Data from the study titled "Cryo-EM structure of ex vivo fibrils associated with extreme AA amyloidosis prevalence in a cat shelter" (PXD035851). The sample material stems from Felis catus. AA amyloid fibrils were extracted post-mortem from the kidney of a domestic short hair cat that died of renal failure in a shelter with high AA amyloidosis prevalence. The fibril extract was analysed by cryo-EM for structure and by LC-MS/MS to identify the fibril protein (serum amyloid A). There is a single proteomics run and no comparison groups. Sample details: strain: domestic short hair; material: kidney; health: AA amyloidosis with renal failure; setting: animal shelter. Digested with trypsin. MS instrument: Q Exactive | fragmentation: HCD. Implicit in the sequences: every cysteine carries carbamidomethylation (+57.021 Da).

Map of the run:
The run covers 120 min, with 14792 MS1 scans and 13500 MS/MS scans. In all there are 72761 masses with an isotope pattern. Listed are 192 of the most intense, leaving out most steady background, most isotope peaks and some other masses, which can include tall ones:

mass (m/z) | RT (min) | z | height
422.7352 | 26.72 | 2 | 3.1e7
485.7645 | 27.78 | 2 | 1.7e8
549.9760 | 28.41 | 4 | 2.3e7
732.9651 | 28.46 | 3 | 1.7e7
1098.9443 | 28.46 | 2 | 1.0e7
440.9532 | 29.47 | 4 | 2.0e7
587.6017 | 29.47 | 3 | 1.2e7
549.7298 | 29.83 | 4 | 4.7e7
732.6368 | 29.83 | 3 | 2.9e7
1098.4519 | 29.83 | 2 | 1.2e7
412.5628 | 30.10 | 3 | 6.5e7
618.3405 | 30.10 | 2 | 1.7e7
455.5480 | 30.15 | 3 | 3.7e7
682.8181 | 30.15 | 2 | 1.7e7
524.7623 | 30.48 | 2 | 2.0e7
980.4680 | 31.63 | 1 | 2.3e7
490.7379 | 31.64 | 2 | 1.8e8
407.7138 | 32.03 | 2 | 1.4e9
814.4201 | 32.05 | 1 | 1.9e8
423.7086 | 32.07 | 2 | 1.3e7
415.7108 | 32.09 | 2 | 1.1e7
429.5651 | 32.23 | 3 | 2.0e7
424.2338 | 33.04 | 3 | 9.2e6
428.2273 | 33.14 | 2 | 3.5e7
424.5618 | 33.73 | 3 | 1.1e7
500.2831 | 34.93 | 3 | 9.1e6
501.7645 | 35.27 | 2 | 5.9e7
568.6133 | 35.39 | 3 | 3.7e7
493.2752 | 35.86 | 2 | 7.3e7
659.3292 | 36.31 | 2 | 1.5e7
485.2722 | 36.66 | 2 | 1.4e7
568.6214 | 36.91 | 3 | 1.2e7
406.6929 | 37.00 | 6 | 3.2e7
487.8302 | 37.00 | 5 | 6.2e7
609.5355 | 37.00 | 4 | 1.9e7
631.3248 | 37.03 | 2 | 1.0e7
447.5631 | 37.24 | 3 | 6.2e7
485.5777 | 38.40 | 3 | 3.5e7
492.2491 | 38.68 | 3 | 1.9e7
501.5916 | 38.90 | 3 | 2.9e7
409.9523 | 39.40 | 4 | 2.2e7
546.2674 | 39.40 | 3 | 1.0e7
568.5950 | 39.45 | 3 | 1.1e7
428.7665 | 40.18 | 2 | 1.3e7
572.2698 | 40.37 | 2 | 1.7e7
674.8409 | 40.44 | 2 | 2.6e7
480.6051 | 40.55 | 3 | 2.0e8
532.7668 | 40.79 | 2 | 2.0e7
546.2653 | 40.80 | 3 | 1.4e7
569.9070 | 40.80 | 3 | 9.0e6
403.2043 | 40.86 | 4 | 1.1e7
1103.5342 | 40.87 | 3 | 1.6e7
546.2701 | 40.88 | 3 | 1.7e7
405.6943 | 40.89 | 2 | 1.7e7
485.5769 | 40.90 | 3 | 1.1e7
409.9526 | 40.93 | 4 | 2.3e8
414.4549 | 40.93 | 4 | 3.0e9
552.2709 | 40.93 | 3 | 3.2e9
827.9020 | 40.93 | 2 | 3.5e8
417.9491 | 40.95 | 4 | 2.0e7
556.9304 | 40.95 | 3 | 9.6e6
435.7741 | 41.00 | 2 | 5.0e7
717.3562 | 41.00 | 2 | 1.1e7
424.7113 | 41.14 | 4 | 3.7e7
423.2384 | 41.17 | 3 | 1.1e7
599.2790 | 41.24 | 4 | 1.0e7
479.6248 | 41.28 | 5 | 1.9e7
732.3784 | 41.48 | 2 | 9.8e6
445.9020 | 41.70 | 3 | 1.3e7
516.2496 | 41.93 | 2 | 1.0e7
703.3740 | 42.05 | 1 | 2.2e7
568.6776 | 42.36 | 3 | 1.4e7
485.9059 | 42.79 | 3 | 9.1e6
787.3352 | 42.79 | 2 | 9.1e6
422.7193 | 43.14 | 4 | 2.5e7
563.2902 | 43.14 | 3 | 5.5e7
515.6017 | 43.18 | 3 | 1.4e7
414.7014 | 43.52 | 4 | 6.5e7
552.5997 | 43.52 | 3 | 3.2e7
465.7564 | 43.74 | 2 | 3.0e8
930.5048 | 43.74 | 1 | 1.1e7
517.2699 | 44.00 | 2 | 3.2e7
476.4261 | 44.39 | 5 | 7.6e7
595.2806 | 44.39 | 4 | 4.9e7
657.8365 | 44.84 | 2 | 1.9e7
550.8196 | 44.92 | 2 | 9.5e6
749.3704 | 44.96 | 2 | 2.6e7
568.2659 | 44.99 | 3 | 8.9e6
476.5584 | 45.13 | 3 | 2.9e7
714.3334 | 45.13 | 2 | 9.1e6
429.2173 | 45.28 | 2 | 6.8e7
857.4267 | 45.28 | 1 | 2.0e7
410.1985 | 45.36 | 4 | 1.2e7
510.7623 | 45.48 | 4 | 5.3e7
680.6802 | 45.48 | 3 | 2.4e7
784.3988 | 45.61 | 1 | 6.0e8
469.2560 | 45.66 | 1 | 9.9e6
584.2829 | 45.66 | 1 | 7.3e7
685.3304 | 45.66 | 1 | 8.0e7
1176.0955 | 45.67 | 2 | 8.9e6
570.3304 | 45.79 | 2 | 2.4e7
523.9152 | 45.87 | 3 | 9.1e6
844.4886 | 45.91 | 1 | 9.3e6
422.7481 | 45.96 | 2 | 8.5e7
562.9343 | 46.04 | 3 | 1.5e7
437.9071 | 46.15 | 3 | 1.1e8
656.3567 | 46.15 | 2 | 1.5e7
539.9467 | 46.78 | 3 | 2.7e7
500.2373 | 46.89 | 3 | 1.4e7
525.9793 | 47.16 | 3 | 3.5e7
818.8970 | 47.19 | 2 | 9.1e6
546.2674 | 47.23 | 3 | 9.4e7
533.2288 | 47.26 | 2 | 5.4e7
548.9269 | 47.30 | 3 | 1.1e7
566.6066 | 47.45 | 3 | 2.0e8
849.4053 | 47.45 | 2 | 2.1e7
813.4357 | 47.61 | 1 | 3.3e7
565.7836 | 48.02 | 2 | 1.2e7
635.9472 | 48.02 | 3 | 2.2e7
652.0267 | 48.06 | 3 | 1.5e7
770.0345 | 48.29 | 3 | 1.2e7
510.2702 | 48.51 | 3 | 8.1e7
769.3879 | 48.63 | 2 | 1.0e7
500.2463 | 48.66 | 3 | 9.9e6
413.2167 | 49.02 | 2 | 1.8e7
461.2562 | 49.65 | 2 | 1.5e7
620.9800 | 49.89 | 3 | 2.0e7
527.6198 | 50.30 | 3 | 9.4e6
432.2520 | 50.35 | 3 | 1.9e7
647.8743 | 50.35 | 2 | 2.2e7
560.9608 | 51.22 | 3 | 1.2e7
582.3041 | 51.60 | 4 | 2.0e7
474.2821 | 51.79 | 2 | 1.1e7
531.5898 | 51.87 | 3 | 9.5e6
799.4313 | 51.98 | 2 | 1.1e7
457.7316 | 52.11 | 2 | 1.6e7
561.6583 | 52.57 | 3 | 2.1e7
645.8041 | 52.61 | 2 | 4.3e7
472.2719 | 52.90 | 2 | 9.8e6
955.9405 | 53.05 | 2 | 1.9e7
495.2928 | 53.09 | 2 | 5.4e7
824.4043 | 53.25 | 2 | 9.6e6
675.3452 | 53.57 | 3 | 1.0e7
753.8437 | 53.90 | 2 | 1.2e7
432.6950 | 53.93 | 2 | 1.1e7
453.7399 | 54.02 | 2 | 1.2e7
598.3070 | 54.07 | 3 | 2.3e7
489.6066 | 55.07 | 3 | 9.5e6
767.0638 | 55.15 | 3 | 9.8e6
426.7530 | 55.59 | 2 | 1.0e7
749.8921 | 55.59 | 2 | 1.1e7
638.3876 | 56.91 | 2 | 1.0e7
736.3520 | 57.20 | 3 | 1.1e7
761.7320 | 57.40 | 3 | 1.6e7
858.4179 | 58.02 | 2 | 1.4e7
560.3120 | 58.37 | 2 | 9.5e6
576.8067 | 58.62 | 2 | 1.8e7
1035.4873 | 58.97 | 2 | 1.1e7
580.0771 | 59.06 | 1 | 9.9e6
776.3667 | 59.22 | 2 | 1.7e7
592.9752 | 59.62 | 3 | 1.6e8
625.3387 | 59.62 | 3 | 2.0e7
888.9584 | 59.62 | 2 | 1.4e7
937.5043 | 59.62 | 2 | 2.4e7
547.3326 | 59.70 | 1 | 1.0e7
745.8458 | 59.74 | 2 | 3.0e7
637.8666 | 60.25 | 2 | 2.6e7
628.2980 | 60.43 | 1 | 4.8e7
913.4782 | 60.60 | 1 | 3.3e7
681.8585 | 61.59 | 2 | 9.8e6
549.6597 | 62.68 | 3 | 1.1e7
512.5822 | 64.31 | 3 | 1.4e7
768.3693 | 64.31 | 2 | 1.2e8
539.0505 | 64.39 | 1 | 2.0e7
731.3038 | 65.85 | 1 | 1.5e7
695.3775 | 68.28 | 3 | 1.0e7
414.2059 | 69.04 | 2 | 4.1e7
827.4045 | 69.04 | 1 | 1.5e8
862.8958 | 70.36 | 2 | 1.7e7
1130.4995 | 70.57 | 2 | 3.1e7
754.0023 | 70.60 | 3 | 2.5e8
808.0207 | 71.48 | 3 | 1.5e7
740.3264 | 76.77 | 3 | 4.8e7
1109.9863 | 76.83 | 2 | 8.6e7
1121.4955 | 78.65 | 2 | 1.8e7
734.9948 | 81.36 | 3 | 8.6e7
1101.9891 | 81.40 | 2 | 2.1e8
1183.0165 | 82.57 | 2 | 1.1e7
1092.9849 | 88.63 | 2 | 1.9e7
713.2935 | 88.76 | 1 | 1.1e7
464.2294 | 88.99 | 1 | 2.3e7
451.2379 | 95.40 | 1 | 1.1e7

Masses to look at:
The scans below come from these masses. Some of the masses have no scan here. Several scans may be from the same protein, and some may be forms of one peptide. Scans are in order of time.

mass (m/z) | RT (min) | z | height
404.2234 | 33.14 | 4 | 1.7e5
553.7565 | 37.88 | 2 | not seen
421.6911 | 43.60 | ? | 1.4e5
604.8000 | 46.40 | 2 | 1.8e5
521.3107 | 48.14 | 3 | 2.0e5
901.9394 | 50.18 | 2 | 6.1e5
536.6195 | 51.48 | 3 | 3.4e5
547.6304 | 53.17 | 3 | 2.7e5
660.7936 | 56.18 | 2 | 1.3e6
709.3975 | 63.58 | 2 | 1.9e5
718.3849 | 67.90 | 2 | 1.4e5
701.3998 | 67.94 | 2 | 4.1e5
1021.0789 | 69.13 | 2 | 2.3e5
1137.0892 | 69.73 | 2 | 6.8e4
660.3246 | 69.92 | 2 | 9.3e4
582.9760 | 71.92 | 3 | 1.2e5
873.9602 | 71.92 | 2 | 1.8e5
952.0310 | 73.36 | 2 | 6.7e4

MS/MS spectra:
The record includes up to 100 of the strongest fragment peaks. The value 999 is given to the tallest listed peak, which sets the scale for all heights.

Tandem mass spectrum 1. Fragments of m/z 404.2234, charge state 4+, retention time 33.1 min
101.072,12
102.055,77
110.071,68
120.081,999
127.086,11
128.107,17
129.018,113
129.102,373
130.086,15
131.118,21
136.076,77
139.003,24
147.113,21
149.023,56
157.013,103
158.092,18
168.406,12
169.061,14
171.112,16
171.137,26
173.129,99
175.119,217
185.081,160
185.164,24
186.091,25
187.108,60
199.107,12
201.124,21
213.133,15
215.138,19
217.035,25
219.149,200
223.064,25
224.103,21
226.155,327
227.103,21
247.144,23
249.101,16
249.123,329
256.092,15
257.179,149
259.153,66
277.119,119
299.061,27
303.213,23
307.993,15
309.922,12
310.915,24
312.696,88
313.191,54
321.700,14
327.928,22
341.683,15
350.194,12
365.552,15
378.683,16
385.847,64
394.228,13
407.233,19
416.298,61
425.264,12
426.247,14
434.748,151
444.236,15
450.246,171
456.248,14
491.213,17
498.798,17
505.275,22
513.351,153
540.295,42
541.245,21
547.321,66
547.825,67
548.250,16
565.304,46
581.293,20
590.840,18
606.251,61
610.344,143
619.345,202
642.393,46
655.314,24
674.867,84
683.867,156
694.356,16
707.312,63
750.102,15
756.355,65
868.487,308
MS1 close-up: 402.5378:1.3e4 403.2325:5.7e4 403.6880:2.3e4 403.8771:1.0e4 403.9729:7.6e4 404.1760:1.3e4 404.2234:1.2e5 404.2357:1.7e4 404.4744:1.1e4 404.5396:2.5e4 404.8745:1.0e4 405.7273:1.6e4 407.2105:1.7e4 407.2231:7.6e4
Peptide: VFEGSPKPEEPLKR via the M+1 peak
Estimated confidence: 0.99
Interpreted peaks:
* 175.119 = y1
* 303.213 = y2
* 416.298 = y3
* 513.351 = y4
* 257.179 = y4^2+
* 642.393 = y5
* 321.700 = y5^2+
* 868.487 = y7
* 434.748 = y7^2+
* 498.798 = y8^2+
* 547.321 = y9^2+
* 590.840 = y10^2+
* 394.228 = y10^3+
* 619.345 = y11^2+
* 683.867 = y12^2+
* 456.248 = y12^3+
* 505.275 = y13^3+
* 247.144 = b2
* 158.092 = y1-NH3
* 312.696 = y5-H2O^2+
* 313.191 = y5-NH3^2+
* 610.344 = y11-H2O^2+
* 674.867 = y12-H2O^2+
* 219.149 = a2
* 199.107 = internal PE-CO
* 226.155 = internal PK
* 227.103 = internal PE
* 249.123 = internal FE-CO
* 277.119 = internal FE
* 581.293 = internal PKPEE
* 102.055 = imm(E)
* 120.081 = imm(F)
* 547.825 = y9^2+ iso1

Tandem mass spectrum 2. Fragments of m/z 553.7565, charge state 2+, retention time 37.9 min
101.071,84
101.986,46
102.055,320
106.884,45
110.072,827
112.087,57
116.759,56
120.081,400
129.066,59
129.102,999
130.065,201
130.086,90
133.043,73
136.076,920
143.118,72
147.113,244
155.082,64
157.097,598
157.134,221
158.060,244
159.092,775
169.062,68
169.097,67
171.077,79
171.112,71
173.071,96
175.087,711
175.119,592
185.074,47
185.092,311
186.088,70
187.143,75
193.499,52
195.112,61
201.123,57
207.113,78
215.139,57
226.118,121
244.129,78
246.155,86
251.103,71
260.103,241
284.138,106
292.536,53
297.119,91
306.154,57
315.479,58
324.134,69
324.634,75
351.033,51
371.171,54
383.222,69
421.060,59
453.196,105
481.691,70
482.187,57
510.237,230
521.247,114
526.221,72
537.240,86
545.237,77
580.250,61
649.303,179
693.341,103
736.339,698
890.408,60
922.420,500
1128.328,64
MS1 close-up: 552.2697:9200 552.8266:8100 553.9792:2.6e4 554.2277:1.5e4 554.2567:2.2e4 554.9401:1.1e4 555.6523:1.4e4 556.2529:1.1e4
Peptide: SPWSQCSVR
Estimated confidence: 0.99
Interpreted peaks:
* 175.119 = y1
* 521.247 = y4
* 649.303 = y5
* 736.339 = y6
* 922.420 = y7
* 510.237 = y8^2+
* 185.092 = b2
* 371.171 = b3
* 453.196 = y7-NH3^2+
* 157.097 = a2
* 545.237 = prec-NH3^2+
* 101.071 = imm(Q)
* 112.087 = imm(R-NH3)
* 133.043 = imm(C(cam))
* 159.092 = imm(W)

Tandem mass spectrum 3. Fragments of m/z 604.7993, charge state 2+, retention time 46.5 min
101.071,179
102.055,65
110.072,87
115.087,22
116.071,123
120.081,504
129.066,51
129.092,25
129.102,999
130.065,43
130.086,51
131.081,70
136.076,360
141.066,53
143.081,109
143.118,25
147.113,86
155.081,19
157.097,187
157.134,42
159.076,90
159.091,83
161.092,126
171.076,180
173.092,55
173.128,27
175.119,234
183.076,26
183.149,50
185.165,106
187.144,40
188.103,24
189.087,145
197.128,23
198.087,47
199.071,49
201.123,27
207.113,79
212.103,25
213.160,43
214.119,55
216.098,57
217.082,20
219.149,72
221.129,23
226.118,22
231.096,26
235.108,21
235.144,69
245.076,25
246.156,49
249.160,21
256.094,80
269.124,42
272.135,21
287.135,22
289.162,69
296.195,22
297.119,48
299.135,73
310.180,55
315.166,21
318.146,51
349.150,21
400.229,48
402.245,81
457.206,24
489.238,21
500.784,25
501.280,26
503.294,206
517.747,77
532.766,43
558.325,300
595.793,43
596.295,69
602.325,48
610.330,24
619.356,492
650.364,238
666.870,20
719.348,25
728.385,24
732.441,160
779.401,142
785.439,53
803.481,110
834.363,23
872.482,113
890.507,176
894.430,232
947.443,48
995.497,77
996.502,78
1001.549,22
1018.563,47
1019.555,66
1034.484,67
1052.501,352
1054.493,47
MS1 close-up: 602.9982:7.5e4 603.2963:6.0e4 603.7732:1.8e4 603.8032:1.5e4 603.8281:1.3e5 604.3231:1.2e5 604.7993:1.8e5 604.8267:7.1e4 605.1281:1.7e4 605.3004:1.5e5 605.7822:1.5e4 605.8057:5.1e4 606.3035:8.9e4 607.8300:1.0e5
Peptide: GVGTDEFTLNR
Estimated confidence: 0.99
Interpreted peaks:
* 175.119 = y1
* 289.162 = y2
* 402.245 = y3
* 503.294 = y4
* 650.364 = y5
* 779.401 = y6
* 894.430 = y7
* 1052.501 = y9
* 157.097 = b2
* 214.119 = b3
* 315.166 = b4
* 1034.484 = b10
* 272.135 = y2-NH3
* 489.238 = y8-H2O^2+
* 517.747 = y9-H2O^2+
* 129.102 = a2
* 595.793 = prec-H2O^2+
* 131.081 = internal GT-CO
* 141.066 = internal GT-H2O
* 159.076 = internal GT
* 189.087 = internal TD-CO
* 199.071 = internal TD-H2O
* 217.082 = internal TD
* 245.076 = internal DE
* 102.055 = imm(E)
* 120.081 = imm(F)

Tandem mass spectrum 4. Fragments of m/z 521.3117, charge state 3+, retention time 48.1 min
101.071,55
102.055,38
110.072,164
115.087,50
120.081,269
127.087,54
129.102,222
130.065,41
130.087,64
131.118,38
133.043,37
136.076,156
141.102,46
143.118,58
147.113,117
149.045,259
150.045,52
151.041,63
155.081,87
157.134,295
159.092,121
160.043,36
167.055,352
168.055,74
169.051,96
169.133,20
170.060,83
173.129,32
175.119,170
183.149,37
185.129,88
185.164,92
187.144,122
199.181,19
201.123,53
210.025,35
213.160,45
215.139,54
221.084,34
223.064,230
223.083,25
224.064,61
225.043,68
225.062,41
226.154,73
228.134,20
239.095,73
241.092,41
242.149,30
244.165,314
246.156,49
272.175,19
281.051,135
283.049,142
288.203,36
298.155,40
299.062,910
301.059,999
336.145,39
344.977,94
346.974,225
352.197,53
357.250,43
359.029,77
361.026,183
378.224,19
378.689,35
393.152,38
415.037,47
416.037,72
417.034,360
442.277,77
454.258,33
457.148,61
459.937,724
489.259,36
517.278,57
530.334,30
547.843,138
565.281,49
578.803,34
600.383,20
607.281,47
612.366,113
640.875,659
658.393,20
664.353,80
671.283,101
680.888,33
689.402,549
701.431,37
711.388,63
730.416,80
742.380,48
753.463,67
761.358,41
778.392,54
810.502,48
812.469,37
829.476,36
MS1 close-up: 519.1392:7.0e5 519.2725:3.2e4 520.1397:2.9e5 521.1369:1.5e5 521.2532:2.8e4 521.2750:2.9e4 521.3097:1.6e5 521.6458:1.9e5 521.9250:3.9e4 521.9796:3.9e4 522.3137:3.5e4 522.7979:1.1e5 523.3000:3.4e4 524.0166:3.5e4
Peptide: ALPGEQRPLQALIR
Estimated confidence: 0.99
Interpreted peaks:
* 175.119 = y1
* 288.203 = y2
* 600.383 = y5
* 547.843 = y9^2+
* 612.366 = y10^2+
* 640.875 = y11^2+
* 689.402 = y12^2+
* 459.937 = y12^3+
* 185.129 = b2
* 680.888 = y12-NH3^2+
* 157.134 = a2
* 101.071 = imm(Q)
* 102.055 = imm(E)

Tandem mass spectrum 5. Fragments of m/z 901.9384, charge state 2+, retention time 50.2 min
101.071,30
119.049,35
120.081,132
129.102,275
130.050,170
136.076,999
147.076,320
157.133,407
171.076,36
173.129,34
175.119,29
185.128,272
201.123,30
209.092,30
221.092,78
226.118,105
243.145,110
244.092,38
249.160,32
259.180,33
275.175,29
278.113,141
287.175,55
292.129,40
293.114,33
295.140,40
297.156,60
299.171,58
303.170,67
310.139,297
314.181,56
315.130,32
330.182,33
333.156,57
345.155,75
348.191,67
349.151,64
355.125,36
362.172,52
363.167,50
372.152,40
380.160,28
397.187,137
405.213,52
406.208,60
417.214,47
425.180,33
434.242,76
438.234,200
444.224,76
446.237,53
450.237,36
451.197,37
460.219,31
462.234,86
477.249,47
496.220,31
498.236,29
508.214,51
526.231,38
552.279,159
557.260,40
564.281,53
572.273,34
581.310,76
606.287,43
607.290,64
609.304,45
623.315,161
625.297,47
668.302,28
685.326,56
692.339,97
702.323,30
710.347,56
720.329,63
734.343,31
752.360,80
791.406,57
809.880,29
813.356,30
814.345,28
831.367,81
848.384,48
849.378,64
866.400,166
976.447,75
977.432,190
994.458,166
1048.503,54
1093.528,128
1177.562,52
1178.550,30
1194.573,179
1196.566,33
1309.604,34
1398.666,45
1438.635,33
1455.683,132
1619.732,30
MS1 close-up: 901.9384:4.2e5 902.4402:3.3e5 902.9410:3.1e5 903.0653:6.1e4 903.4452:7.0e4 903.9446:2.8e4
Peptide: YLQGNNASENSFLFAK
Estimated confidence: 0.90
Interpreted peaks:
* 1398.666 = y13
* 405.213 = b3
* 462.234 = b4
* 848.384 = b8
* 977.432 = b9
* 129.102 = y1-H2O
* 201.123 = y2-NH3
* 348.191 = y3-NH3
* 444.224 = b4-H2O
* 831.367 = b8-NH3
* 249.160 = a2
* 434.242 = a4
* 299.171 = internal LQG
* 349.151 = internal NSF
* 101.071 = imm(Q)
* 120.081 = imm(F)
* 136.076 = imm(Y)

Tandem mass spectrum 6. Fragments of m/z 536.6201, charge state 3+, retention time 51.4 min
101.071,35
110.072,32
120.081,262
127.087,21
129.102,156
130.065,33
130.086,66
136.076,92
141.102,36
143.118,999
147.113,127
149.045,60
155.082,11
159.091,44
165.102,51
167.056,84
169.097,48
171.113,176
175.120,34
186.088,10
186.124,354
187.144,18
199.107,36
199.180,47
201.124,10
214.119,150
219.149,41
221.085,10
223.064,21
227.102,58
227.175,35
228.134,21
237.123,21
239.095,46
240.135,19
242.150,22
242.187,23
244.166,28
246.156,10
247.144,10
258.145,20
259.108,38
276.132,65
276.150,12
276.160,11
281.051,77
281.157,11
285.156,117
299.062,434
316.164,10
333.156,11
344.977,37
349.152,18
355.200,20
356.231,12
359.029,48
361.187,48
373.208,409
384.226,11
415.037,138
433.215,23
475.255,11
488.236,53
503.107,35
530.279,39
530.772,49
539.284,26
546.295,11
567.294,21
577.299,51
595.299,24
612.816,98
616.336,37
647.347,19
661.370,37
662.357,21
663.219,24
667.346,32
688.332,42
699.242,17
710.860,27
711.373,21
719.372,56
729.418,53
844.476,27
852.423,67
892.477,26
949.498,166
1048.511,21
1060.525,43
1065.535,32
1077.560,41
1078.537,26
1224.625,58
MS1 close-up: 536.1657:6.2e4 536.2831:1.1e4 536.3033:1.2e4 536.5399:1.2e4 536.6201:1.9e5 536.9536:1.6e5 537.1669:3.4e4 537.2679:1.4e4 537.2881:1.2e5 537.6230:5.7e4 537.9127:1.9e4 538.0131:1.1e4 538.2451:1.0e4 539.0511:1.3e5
Peptide: GINVFQGYLKDPEK
Estimated confidence: 0.99
Interpreted peaks:
* 147.113 = y1
* 276.160 = y2
* 373.208 = y3
* 488.236 = y4
* 616.336 = y5
* 729.418 = y6
* 892.477 = y7
* 949.498 = y8
* 475.255 = y8^2+
* 1077.560 = y9
* 539.284 = y9^2+
* 1224.625 = y10
* 612.816 = y10^2+
* 662.357 = y11^2+
* 719.372 = y12^2+
* 171.113 = b2
* 285.156 = b3
* 384.226 = b4
* 129.102 = y1-H2O
* 130.086 = y1-NH3
* 258.145 = y2-H2O
* 355.200 = y3-H2O
* 1060.525 = y9-NH3
* 530.279 = y9-H2O^2+
* 530.772 = y9-NH3^2+
* 710.860 = y12-NH3^2+
* 143.118 = a2
* 356.231 = a4
* 186.088 = internal QG
* 186.124 = internal NV-CO
* 199.107 = internal PE-CO
* 214.119 = internal NV
* 219.149 = internal VF-CO
* 227.102 = internal PE
* 228.134 = internal IN
* 242.187 = internal LK
* 247.144 = internal VF
* 276.132 = internal FQ
* 333.156 = internal FQG
* 349.152 = internal QGY
* 361.187 = internal NVF
* 101.071 = imm(Q)
* 120.081 = imm(F)
* 136.076 = imm(Y)

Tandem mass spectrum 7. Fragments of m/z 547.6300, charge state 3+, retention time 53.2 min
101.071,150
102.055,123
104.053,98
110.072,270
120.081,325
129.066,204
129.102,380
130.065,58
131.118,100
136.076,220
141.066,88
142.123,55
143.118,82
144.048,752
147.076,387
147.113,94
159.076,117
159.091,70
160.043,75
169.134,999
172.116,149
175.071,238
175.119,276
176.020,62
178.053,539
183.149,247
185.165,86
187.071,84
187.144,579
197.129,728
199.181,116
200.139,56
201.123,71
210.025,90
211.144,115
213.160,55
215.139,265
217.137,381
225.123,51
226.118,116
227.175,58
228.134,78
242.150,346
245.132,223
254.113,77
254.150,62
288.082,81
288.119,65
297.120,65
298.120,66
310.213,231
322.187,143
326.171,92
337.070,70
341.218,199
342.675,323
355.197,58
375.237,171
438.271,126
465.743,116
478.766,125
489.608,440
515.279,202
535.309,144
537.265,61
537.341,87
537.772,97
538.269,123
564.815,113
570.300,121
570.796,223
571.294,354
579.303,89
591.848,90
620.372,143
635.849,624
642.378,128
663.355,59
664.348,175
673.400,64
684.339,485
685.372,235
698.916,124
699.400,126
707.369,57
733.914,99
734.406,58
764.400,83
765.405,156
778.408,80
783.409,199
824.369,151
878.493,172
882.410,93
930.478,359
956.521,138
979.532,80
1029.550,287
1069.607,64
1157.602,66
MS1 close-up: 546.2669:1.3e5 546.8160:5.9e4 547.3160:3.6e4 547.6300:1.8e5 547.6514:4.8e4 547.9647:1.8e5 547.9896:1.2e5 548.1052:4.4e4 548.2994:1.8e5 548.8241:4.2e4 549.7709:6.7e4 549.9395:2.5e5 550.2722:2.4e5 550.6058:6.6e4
Peptide: SSPVLQVFVHGDSLR
Estimated confidence: 0.99
Interpreted peaks:
* 175.119 = y1
* 375.237 = y3
* 684.339 = y6
* 342.675 = y6^2+
* 783.409 = y7
* 930.478 = y8
* 465.743 = y8^2+
* 1029.550 = y9
* 515.279 = y9^2+
* 1157.602 = y10
* 579.303 = y10^2+
* 635.849 = y11^2+
* 685.372 = y12^2+
* 733.914 = y13^2+
* 489.608 = y13^3+
* 175.071 = b2
* 765.405 = y7-H2O
* 570.300 = y10-H2O^2+
* 570.796 = y10-NH3^2+
* 254.113 = b3-H2O
* 147.076 = a2
* 310.213 = internal PVL
* 341.218 = internal VLQ
* 438.271 = internal PVLQ
* 537.341 = internal PVLQV
* 101.071 = imm(Q)
* 110.072 = imm(H)
* 120.081 = imm(F)

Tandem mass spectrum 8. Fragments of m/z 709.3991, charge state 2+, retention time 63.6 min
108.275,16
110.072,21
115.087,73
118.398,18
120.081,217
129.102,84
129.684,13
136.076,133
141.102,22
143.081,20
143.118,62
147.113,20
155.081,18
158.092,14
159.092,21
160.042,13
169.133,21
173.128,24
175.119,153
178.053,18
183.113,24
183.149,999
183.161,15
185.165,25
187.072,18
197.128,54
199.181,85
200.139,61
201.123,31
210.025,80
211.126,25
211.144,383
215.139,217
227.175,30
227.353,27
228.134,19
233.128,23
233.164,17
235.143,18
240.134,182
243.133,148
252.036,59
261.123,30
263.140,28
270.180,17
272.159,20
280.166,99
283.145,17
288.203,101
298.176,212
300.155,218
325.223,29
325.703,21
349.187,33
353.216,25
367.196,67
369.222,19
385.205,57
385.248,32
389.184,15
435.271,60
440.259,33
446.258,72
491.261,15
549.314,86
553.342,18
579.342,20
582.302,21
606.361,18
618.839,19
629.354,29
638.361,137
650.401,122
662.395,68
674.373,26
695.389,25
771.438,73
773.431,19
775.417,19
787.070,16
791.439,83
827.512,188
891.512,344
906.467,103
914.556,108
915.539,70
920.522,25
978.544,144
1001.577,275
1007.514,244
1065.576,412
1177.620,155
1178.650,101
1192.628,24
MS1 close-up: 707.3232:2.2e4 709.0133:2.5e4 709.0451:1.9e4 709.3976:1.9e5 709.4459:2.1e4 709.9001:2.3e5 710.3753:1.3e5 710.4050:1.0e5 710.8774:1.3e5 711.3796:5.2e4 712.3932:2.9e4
Peptide: AAPISSPVLM[Oxidation]FLR
Estimated confidence: 0.99
Interpreted peaks:
* 175.119 = y1
* 288.203 = y2
* 435.271 = y3
* 582.302 = y4
* 695.389 = y5
* 891.512 = y7
* 446.258 = y7^2+
* 978.544 = y8
* 1065.576 = y9
* 1178.650 = y10
* 638.361 = y11^2+
* 143.081 = b2
* 240.134 = b3
* 353.216 = b4
* 158.092 = y1-NH3
* 827.512 = y7-CH4SO
* 1001.577 = y9-CH4SO
* 606.361 = y11-CH4SO^2+
* 629.354 = y11-H2O^2+
* 115.087 = a2
* 325.223 = a4
* 280.166 = internal PIS-H2O
* 298.176 = internal PIS
* 385.205 = internal PISS
* 120.081 = imm(F)

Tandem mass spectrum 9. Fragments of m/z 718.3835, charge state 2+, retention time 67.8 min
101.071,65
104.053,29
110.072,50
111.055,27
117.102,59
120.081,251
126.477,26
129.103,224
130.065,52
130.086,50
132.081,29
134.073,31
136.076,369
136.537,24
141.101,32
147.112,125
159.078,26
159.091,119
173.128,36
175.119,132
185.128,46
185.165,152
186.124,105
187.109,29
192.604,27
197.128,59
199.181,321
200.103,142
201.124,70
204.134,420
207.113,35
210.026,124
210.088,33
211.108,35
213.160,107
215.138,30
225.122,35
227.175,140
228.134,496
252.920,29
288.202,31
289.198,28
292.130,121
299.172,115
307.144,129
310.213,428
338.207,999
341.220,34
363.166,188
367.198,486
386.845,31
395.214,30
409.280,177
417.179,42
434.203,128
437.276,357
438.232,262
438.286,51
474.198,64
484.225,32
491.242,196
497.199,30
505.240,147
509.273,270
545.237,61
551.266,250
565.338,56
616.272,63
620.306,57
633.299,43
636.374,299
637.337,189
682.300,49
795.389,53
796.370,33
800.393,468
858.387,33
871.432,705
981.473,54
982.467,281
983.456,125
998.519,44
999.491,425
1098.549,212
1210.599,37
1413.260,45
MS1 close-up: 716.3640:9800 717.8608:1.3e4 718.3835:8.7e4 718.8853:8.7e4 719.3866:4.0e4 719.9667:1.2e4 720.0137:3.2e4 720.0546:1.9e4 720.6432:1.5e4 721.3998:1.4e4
Peptide: [Gln->pyro-Glu]-QLIVQAYQAAYGK
Estimated confidence: 0.99
Interpreted peaks:
* 147.112 = y1
* 204.134 = y2
* 367.198 = y3
* 438.232 = y4
* 509.273 = y5
* 637.337 = y6
* 800.393 = y7
* 871.432 = y8
* 999.491 = y9
* 1098.549 = y10
* 225.122 = b2
* 338.207 = b3
* 437.276 = b4
* 565.338 = b5
* 636.374 = b6
* 998.519 = b9
* 129.103 = y1-H2O
* 130.086 = y1-NH3
* 186.124 = y2-H2O
* 187.109 = y2-NH3
* 620.306 = y6-NH3
* 982.467 = y9-NH3
* 207.113 = b2-H2O
* 197.128 = a2
* 310.213 = a3
* 409.280 = a4
* 185.165 = internal IV-CO
* 199.181 = internal LI-CO
* 200.103 = internal QA
* 213.160 = internal IV
* 227.175 = internal LI
* 228.134 = internal VQ
* 292.130 = internal YQ
* 299.172 = internal VQA
* 341.220 = internal IVQ
* 363.166 = internal QAY
* 434.203 = internal AYQA
* 101.071 = imm(Q)
* 136.076 = imm(Y)

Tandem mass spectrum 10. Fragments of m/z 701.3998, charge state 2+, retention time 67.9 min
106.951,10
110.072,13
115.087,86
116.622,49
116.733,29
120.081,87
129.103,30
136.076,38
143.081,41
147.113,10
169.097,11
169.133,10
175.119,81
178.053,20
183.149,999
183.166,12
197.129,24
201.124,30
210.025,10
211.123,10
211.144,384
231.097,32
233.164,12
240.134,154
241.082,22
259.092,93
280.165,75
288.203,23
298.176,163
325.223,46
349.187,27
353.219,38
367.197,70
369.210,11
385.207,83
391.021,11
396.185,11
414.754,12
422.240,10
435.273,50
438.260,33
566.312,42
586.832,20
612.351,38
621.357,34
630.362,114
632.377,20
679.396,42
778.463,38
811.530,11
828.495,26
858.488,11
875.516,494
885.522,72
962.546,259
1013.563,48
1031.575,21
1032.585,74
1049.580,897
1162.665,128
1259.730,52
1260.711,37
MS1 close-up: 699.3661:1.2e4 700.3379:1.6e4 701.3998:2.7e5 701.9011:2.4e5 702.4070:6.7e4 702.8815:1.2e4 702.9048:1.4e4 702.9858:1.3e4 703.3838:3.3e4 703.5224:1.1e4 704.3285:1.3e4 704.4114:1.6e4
Against scan 8, this peptide measures about 16.00 Da lighter. Recurring here: that scan's b2, b3, b4, y1, y2 and y3. Moved by the same mass, divided by the ion's charge: scan 8's y4 to 566.312, y5 to 679.396, y7 to 875.516, y7^2+ to 438.260, y8 to 962.546.
Peptide: AAPISSPVLMFLR
Estimated confidence: 0.99
Interpreted peaks:
* 175.119 = y1
* 288.203 = y2
* 435.273 = y3
* 566.312 = y4
* 679.396 = y5
* 778.463 = y6
* 875.516 = y7
* 438.260 = y7^2+
* 962.546 = y8
* 1049.580 = y9
* 1162.665 = y10
* 630.362 = y11^2+
* 143.081 = b2
* 240.134 = b3
* 353.219 = b4
* 858.488 = y7-NH3
* 1031.575 = y9-H2O
* 621.357 = y11-H2O^2+
* 422.240 = b5-H2O
* 115.087 = a2
* 325.223 = a4
* 169.097 = internal AP
* 169.133 = internal PV-CO
* 183.149 = internal PI-CO
* 197.129 = internal PV
* 201.124 = internal IS
* 211.144 = internal PI
* 280.165 = internal PIS-H2O
* 298.176 = internal PIS
* 369.210 = internal APIS
* 385.207 = internal PISS
* 120.081 = imm(F)

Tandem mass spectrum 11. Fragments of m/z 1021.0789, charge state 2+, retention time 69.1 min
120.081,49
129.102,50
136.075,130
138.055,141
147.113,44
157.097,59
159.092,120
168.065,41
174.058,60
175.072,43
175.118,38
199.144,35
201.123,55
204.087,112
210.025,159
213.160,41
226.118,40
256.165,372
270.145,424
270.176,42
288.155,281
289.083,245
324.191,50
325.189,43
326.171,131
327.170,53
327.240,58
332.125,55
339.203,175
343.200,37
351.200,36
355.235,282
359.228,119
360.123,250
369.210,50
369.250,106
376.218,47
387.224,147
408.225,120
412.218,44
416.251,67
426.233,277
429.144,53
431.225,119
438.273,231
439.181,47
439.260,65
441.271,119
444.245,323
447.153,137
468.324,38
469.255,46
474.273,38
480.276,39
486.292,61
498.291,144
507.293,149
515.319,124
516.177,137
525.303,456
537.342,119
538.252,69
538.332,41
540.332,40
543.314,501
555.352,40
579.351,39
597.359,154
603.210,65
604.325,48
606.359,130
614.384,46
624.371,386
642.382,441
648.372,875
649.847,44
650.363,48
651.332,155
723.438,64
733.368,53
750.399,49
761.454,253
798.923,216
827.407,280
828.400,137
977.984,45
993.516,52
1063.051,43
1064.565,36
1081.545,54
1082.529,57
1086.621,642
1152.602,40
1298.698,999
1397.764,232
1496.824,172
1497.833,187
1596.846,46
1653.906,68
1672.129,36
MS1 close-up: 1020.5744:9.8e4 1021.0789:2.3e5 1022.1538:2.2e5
Peptide: SSLVGVVVPDPEVLPSFVAK via the M+2 peak
Estimated confidence: 0.99
Interpreted peaks:
* 147.113 = y1
* 648.372 = y6
* 761.454 = y7
* 1086.621 = y10
* 1298.698 = y12
* 649.847 = y12^2+
* 1397.764 = y13
* 1496.824 = y14
* 175.072 = b2
* 288.155 = b3
* 387.224 = b4
* 444.245 = b5
* 543.314 = b6
* 642.382 = b7
* 129.102 = y1-H2O
* 201.123 = y2-NH3
* 270.145 = b3-H2O
* 369.210 = b4-H2O
* 426.233 = b5-H2O
* 525.303 = b6-H2O
* 624.371 = b7-H2O
* 723.438 = b8-H2O
* 359.228 = a4
* 416.251 = a5
* 515.319 = a6
* 614.384 = a7
* 157.097 = internal VG
* 199.144 = internal VV
* 213.160 = internal LV
* 256.165 = internal VGV
* 326.171 = internal PEV
* 355.235 = internal VGVV
* 369.250 = internal LVGV
* 439.181 = internal PDPE
* 538.252 = internal PDPEV
* 651.332 = internal PDPEVL
* 120.081 = imm(F)
* 1497.833 = y14 iso1

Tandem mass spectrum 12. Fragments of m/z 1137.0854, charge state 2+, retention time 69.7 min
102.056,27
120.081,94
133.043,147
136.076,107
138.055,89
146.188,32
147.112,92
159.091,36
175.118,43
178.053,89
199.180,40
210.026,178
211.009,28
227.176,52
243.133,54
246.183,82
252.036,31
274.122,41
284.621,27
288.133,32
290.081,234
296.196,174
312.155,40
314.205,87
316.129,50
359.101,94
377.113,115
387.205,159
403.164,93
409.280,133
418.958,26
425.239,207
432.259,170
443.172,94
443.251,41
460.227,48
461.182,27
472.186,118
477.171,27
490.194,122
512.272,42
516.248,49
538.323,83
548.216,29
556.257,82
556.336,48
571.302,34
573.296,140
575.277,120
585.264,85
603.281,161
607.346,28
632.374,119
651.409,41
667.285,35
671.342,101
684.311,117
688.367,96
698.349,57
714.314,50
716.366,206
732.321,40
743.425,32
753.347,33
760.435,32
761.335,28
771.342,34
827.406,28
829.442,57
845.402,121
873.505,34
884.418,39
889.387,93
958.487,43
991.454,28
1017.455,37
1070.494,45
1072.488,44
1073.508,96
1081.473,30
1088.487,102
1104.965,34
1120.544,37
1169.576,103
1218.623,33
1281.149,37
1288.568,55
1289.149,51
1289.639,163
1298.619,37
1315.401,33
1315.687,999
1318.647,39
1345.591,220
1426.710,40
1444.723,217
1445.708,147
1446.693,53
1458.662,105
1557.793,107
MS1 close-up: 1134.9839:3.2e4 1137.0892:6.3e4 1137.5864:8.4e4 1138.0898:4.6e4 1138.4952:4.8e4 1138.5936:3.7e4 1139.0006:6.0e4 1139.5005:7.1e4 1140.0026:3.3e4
Peptide: LLCESLLEPGCQLQSLWVK
Estimated confidence: 0.99
Interpreted peaks:
* 147.112 = y1
* 246.183 = y2
* 432.259 = y3
* 632.374 = y5
* 760.435 = y6
* 873.505 = y7
* 1218.623 = y10
* 1315.687 = y11
* 1444.723 = y12
* 1557.793 = y13
* 227.176 = b2
* 387.205 = b3
* 516.248 = b4
* 603.281 = b5
* 716.366 = b6
* 829.442 = b7
* 958.487 = b8
* 1426.710 = y12-H2O
* 585.264 = b5-H2O
* 698.349 = b6-H2O
* 199.180 = a2
* 688.367 = a6
* 296.196 = internal SLL-H2O
* 314.205 = internal SLL
* 359.101 = internal CES-H2O
* 377.113 = internal CES
* 403.164 = internal LCE
* 443.172 = internal PGCQ
* 443.251 = internal ESLL
* 490.194 = internal LCES
* 556.257 = internal PGCQL
* 684.311 = internal PGCQLQ
* 102.056 = imm(E)
* 133.043 = imm(C(cam))
* 159.091 = imm(W)

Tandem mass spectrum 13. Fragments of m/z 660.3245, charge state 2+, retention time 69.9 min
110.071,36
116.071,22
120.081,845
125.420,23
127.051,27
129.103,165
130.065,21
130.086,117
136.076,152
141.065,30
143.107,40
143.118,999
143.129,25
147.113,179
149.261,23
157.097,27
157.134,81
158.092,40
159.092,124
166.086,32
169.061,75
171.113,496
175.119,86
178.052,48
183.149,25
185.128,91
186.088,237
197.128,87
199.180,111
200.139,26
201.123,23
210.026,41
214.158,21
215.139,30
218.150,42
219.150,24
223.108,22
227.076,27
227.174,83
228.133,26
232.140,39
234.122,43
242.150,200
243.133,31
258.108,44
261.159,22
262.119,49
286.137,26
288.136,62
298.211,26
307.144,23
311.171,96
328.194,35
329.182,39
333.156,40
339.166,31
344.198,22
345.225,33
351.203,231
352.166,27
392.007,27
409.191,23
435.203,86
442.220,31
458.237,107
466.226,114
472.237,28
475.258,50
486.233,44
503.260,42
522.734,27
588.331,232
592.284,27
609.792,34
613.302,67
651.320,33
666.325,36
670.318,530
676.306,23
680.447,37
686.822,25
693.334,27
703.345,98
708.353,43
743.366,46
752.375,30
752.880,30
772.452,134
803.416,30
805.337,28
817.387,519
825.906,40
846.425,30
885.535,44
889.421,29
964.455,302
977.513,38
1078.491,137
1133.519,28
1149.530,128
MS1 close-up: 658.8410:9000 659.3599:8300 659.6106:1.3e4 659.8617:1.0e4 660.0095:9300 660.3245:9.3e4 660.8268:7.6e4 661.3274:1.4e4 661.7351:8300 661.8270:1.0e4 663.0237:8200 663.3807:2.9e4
Peptide: GLANFFGFDGFK
Estimated confidence: 0.99
Interpreted peaks:
* 147.113 = y1
* 351.203 = y3
* 466.226 = y4
* 613.302 = y5
* 670.318 = y6
* 817.387 = y7
* 409.191 = y7^2+
* 964.455 = y8
* 1078.491 = y9
* 1149.530 = y10
* 171.113 = b2
* 242.150 = b3
* 503.260 = b5
* 129.103 = y1-H2O
* 130.086 = y1-NH3
* 339.166 = b4-NH3
* 486.233 = b5-NH3
* 143.118 = a2
* 214.158 = a3
* 651.320 = prec-H2O^2+
* 157.134 = internal LA-CO
* 158.092 = internal AN-CO
* 185.128 = internal LA
* 186.088 = internal AN
* 234.122 = internal NF-CO
* 262.119 = internal NF
* 333.156 = internal ANF
* 352.166 = internal FFG
* 120.081 = imm(F)

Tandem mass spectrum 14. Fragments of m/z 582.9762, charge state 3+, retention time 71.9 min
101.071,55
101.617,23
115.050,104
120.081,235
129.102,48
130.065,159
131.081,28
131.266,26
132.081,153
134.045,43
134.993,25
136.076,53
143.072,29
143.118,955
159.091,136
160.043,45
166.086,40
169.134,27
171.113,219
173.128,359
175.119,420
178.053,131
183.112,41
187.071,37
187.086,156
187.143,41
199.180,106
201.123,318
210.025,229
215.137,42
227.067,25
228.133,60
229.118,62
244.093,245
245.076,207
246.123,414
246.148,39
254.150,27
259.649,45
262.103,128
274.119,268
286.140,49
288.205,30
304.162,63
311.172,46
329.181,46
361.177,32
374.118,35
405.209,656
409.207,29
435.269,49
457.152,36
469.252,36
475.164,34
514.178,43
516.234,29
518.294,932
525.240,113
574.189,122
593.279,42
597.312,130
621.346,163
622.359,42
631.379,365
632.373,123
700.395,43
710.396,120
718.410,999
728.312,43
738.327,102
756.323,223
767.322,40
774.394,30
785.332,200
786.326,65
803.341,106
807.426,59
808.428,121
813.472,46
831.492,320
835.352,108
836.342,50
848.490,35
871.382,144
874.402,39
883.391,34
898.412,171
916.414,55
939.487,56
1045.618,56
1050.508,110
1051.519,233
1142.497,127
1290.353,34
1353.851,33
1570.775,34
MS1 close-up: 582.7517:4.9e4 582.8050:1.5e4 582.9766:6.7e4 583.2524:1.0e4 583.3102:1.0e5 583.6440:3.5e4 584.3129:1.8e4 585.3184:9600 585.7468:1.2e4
Peptide: GIGTDEETLISILTER
Estimated confidence: 0.99
Interpreted peaks:
* 175.119 = y1
* 304.162 = y2
* 405.209 = y3
* 518.294 = y4
* 259.649 = y4^2+
* 631.379 = y5
* 718.410 = y6
* 831.492 = y7
* 1045.618 = y9
* 171.113 = b2
* 228.133 = b3
* 329.181 = b4
* 803.341 = b8
* 916.414 = b9
* 700.395 = y6-H2O
* 813.472 = y7-H2O
* 311.172 = b4-H2O
* 785.332 = b8-H2O
* 898.412 = b9-H2O
* 143.118 = a2
* 173.128 = internal IS-CO
* 183.112 = internal IS-H2O
* 187.143 = internal TL-CO
* 201.123 = internal IS
* 215.137 = internal TL
* 227.067 = internal DE-H2O
* 245.076 = internal DE
* 374.118 = internal DEE
* 475.164 = internal TDEE

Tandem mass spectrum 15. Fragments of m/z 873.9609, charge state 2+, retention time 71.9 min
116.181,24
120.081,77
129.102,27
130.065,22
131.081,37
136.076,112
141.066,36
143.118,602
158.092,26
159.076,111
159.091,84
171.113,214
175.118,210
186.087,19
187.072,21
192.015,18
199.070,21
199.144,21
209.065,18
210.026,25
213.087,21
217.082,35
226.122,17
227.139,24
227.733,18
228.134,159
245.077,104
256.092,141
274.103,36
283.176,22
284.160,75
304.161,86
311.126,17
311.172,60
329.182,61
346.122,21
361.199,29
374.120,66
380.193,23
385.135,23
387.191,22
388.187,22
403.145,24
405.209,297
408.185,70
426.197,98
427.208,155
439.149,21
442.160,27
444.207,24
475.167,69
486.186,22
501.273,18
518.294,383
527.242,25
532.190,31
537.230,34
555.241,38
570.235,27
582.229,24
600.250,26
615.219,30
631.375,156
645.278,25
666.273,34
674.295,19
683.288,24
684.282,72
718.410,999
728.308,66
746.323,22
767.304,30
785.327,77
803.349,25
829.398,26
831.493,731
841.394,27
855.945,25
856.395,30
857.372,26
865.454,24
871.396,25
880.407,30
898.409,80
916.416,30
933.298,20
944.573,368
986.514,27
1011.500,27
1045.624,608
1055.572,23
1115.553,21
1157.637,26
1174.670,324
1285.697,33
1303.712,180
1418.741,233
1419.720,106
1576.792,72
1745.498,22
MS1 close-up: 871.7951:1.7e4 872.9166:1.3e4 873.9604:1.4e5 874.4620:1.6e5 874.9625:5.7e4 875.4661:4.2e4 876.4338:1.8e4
Same neutral mass as scan 14, in a different charge state and at about the same time. The peaks in common include that scan's y1, y2, y3, y4, y5, y6, y7 and y9.
Peptide: GIGTDEETLISILTER
Estimated confidence: 0.99
Interpreted peaks:
* 175.118 = y1
* 304.161 = y2
* 405.209 = y3
* 518.294 = y4
* 631.375 = y5
* 718.410 = y6
* 831.493 = y7
* 944.573 = y8
* 1045.624 = y9
* 1174.670 = y10
* 1303.712 = y11
* 1418.741 = y12
* 1576.792 = y14
* 171.113 = b2
* 228.134 = b3
* 329.182 = b4
* 444.207 = b5
* 803.349 = b8
* 916.416 = b9
* 158.092 = y1-NH3
* 388.187 = y3-NH3
* 501.273 = y4-NH3
* 1157.637 = y10-NH3
* 1285.697 = y11-H2O
* 311.172 = b4-H2O
* 426.197 = b5-H2O
* 555.241 = b6-H2O
* 684.282 = b7-H2O
* 785.327 = b8-H2O
* 898.409 = b9-H2O
* 1011.500 = b10-H2O
* 143.118 = a2
* 865.454 = prec-NH3^2+
* 131.081 = internal GT-CO
* 141.066 = internal GT-H2O
* 159.076 = internal GT
* 199.070 = internal TD-H2O
* 217.082 = internal TD
* 245.077 = internal DE
* 256.092 = internal GTD-H2O
* 274.103 = internal GTD
* 346.122 = internal TDE
* 374.120 = internal DEE
* 403.145 = internal GTDE
* 475.167 = internal TDEE

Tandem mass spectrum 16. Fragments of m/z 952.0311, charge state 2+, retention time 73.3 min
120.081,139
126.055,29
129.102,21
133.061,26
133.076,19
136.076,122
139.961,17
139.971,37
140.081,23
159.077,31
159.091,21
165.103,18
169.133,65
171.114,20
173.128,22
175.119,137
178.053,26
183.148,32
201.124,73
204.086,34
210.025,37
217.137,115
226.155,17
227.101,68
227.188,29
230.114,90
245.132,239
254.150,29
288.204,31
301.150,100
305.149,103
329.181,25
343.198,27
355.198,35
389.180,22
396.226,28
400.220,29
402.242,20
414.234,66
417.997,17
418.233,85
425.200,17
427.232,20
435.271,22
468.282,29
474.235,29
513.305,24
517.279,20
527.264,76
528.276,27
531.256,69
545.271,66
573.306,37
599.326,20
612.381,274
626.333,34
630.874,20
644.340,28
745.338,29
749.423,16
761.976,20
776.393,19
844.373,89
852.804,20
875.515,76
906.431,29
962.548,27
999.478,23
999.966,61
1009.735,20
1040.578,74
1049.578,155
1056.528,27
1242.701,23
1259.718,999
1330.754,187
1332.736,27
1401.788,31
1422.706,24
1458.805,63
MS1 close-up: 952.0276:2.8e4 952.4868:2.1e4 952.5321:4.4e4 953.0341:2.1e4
Compared with scan 10, this peptide measures about 501.26 Da heavier. The peaks in common include that scan's y1, y2, y3, y7, y8 and y9. Moved by the same mass: that scan's b2 to 644.340 (b7 here).
Peptide: LMVTGAAPISSPVLMFLR
Estimated confidence: 0.99
Interpreted peaks:
* 175.119 = y1
* 288.204 = y2
* 435.271 = y3
* 875.515 = y7
* 962.548 = y8
* 1049.578 = y9
* 1259.718 = y11
* 1330.754 = y12
* 1401.788 = y13
* 1458.805 = y14
* 245.132 = b2
* 573.306 = b6
* 644.340 = b7
* 1242.701 = y11-NH3
* 427.232 = b4-H2O
* 626.333 = b7-H2O
* 217.137 = a2
* 159.077 = internal TG
* 173.128 = internal VT-CO
* 201.124 = internal VT
* 230.114 = internal TGA
* 301.150 = internal TGAA
* 329.181 = internal VTGA
* 120.081 = imm(F)

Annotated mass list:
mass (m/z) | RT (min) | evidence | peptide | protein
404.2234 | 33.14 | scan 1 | VFEGSPKPEEPLKR via the M+1 peak | NCEH1
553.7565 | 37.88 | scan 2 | SPWSQCSVR | ADAMTSL4
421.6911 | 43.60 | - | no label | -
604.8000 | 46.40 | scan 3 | GVGTDEFTLNR | ANXA3
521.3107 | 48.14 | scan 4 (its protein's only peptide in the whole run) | ALPGEQRPLQALIR | IGFBP1 (rests on one peptide)
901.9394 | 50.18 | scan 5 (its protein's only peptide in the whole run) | YLQGNNASENSFLFAK | ACAD11 (rests on one peptide)
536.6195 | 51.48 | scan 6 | GINVFQGYLKDPEK | ACSL5
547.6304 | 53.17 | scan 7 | SSPVLQVFVHGDSLR | ACSL5
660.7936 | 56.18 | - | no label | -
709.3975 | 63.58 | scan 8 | AAPISSPVLM[Oxidation]FLR | ACSL5
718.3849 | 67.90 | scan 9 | [Gln->pyro-Glu]-QLIVQAYQAAYGK | ANXA3
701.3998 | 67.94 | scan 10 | AAPISSPVLMFLR | ACSL5
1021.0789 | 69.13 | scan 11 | SSLVGVVVPDPEVLPSFVAK via the M+2 peak | ACSL5
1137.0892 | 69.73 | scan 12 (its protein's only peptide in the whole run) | LLCESLLEPGCQLQSLWVK | RNH1 (rests on one peptide)
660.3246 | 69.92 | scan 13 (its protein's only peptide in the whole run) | GLANFFGFDGFK | RHCG (rests on one peptide)
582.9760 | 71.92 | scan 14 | GIGTDEETLISILTER | ANXA3
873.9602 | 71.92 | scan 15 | GIGTDEETLISILTER | ANXA3
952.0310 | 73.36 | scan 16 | LMVTGAAPISSPVLMFLR | ACSL5

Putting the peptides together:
- Scans 3, 9, 14 and 15: 3 peptides of Annexin (ANXA3, A0ABI7Z9A7). These scans cover residues 179-194, 200-212 and 410-420 of its 469 residues.
- Scans 6, 7, 8, 10, 11 and 16: 5 peptides of Long-chain-fatty-acid--CoA ligase (ACSL5, A0ABI7W132). These scans cover residues 468-485, 550-563 and 618-652 of its 736 residues.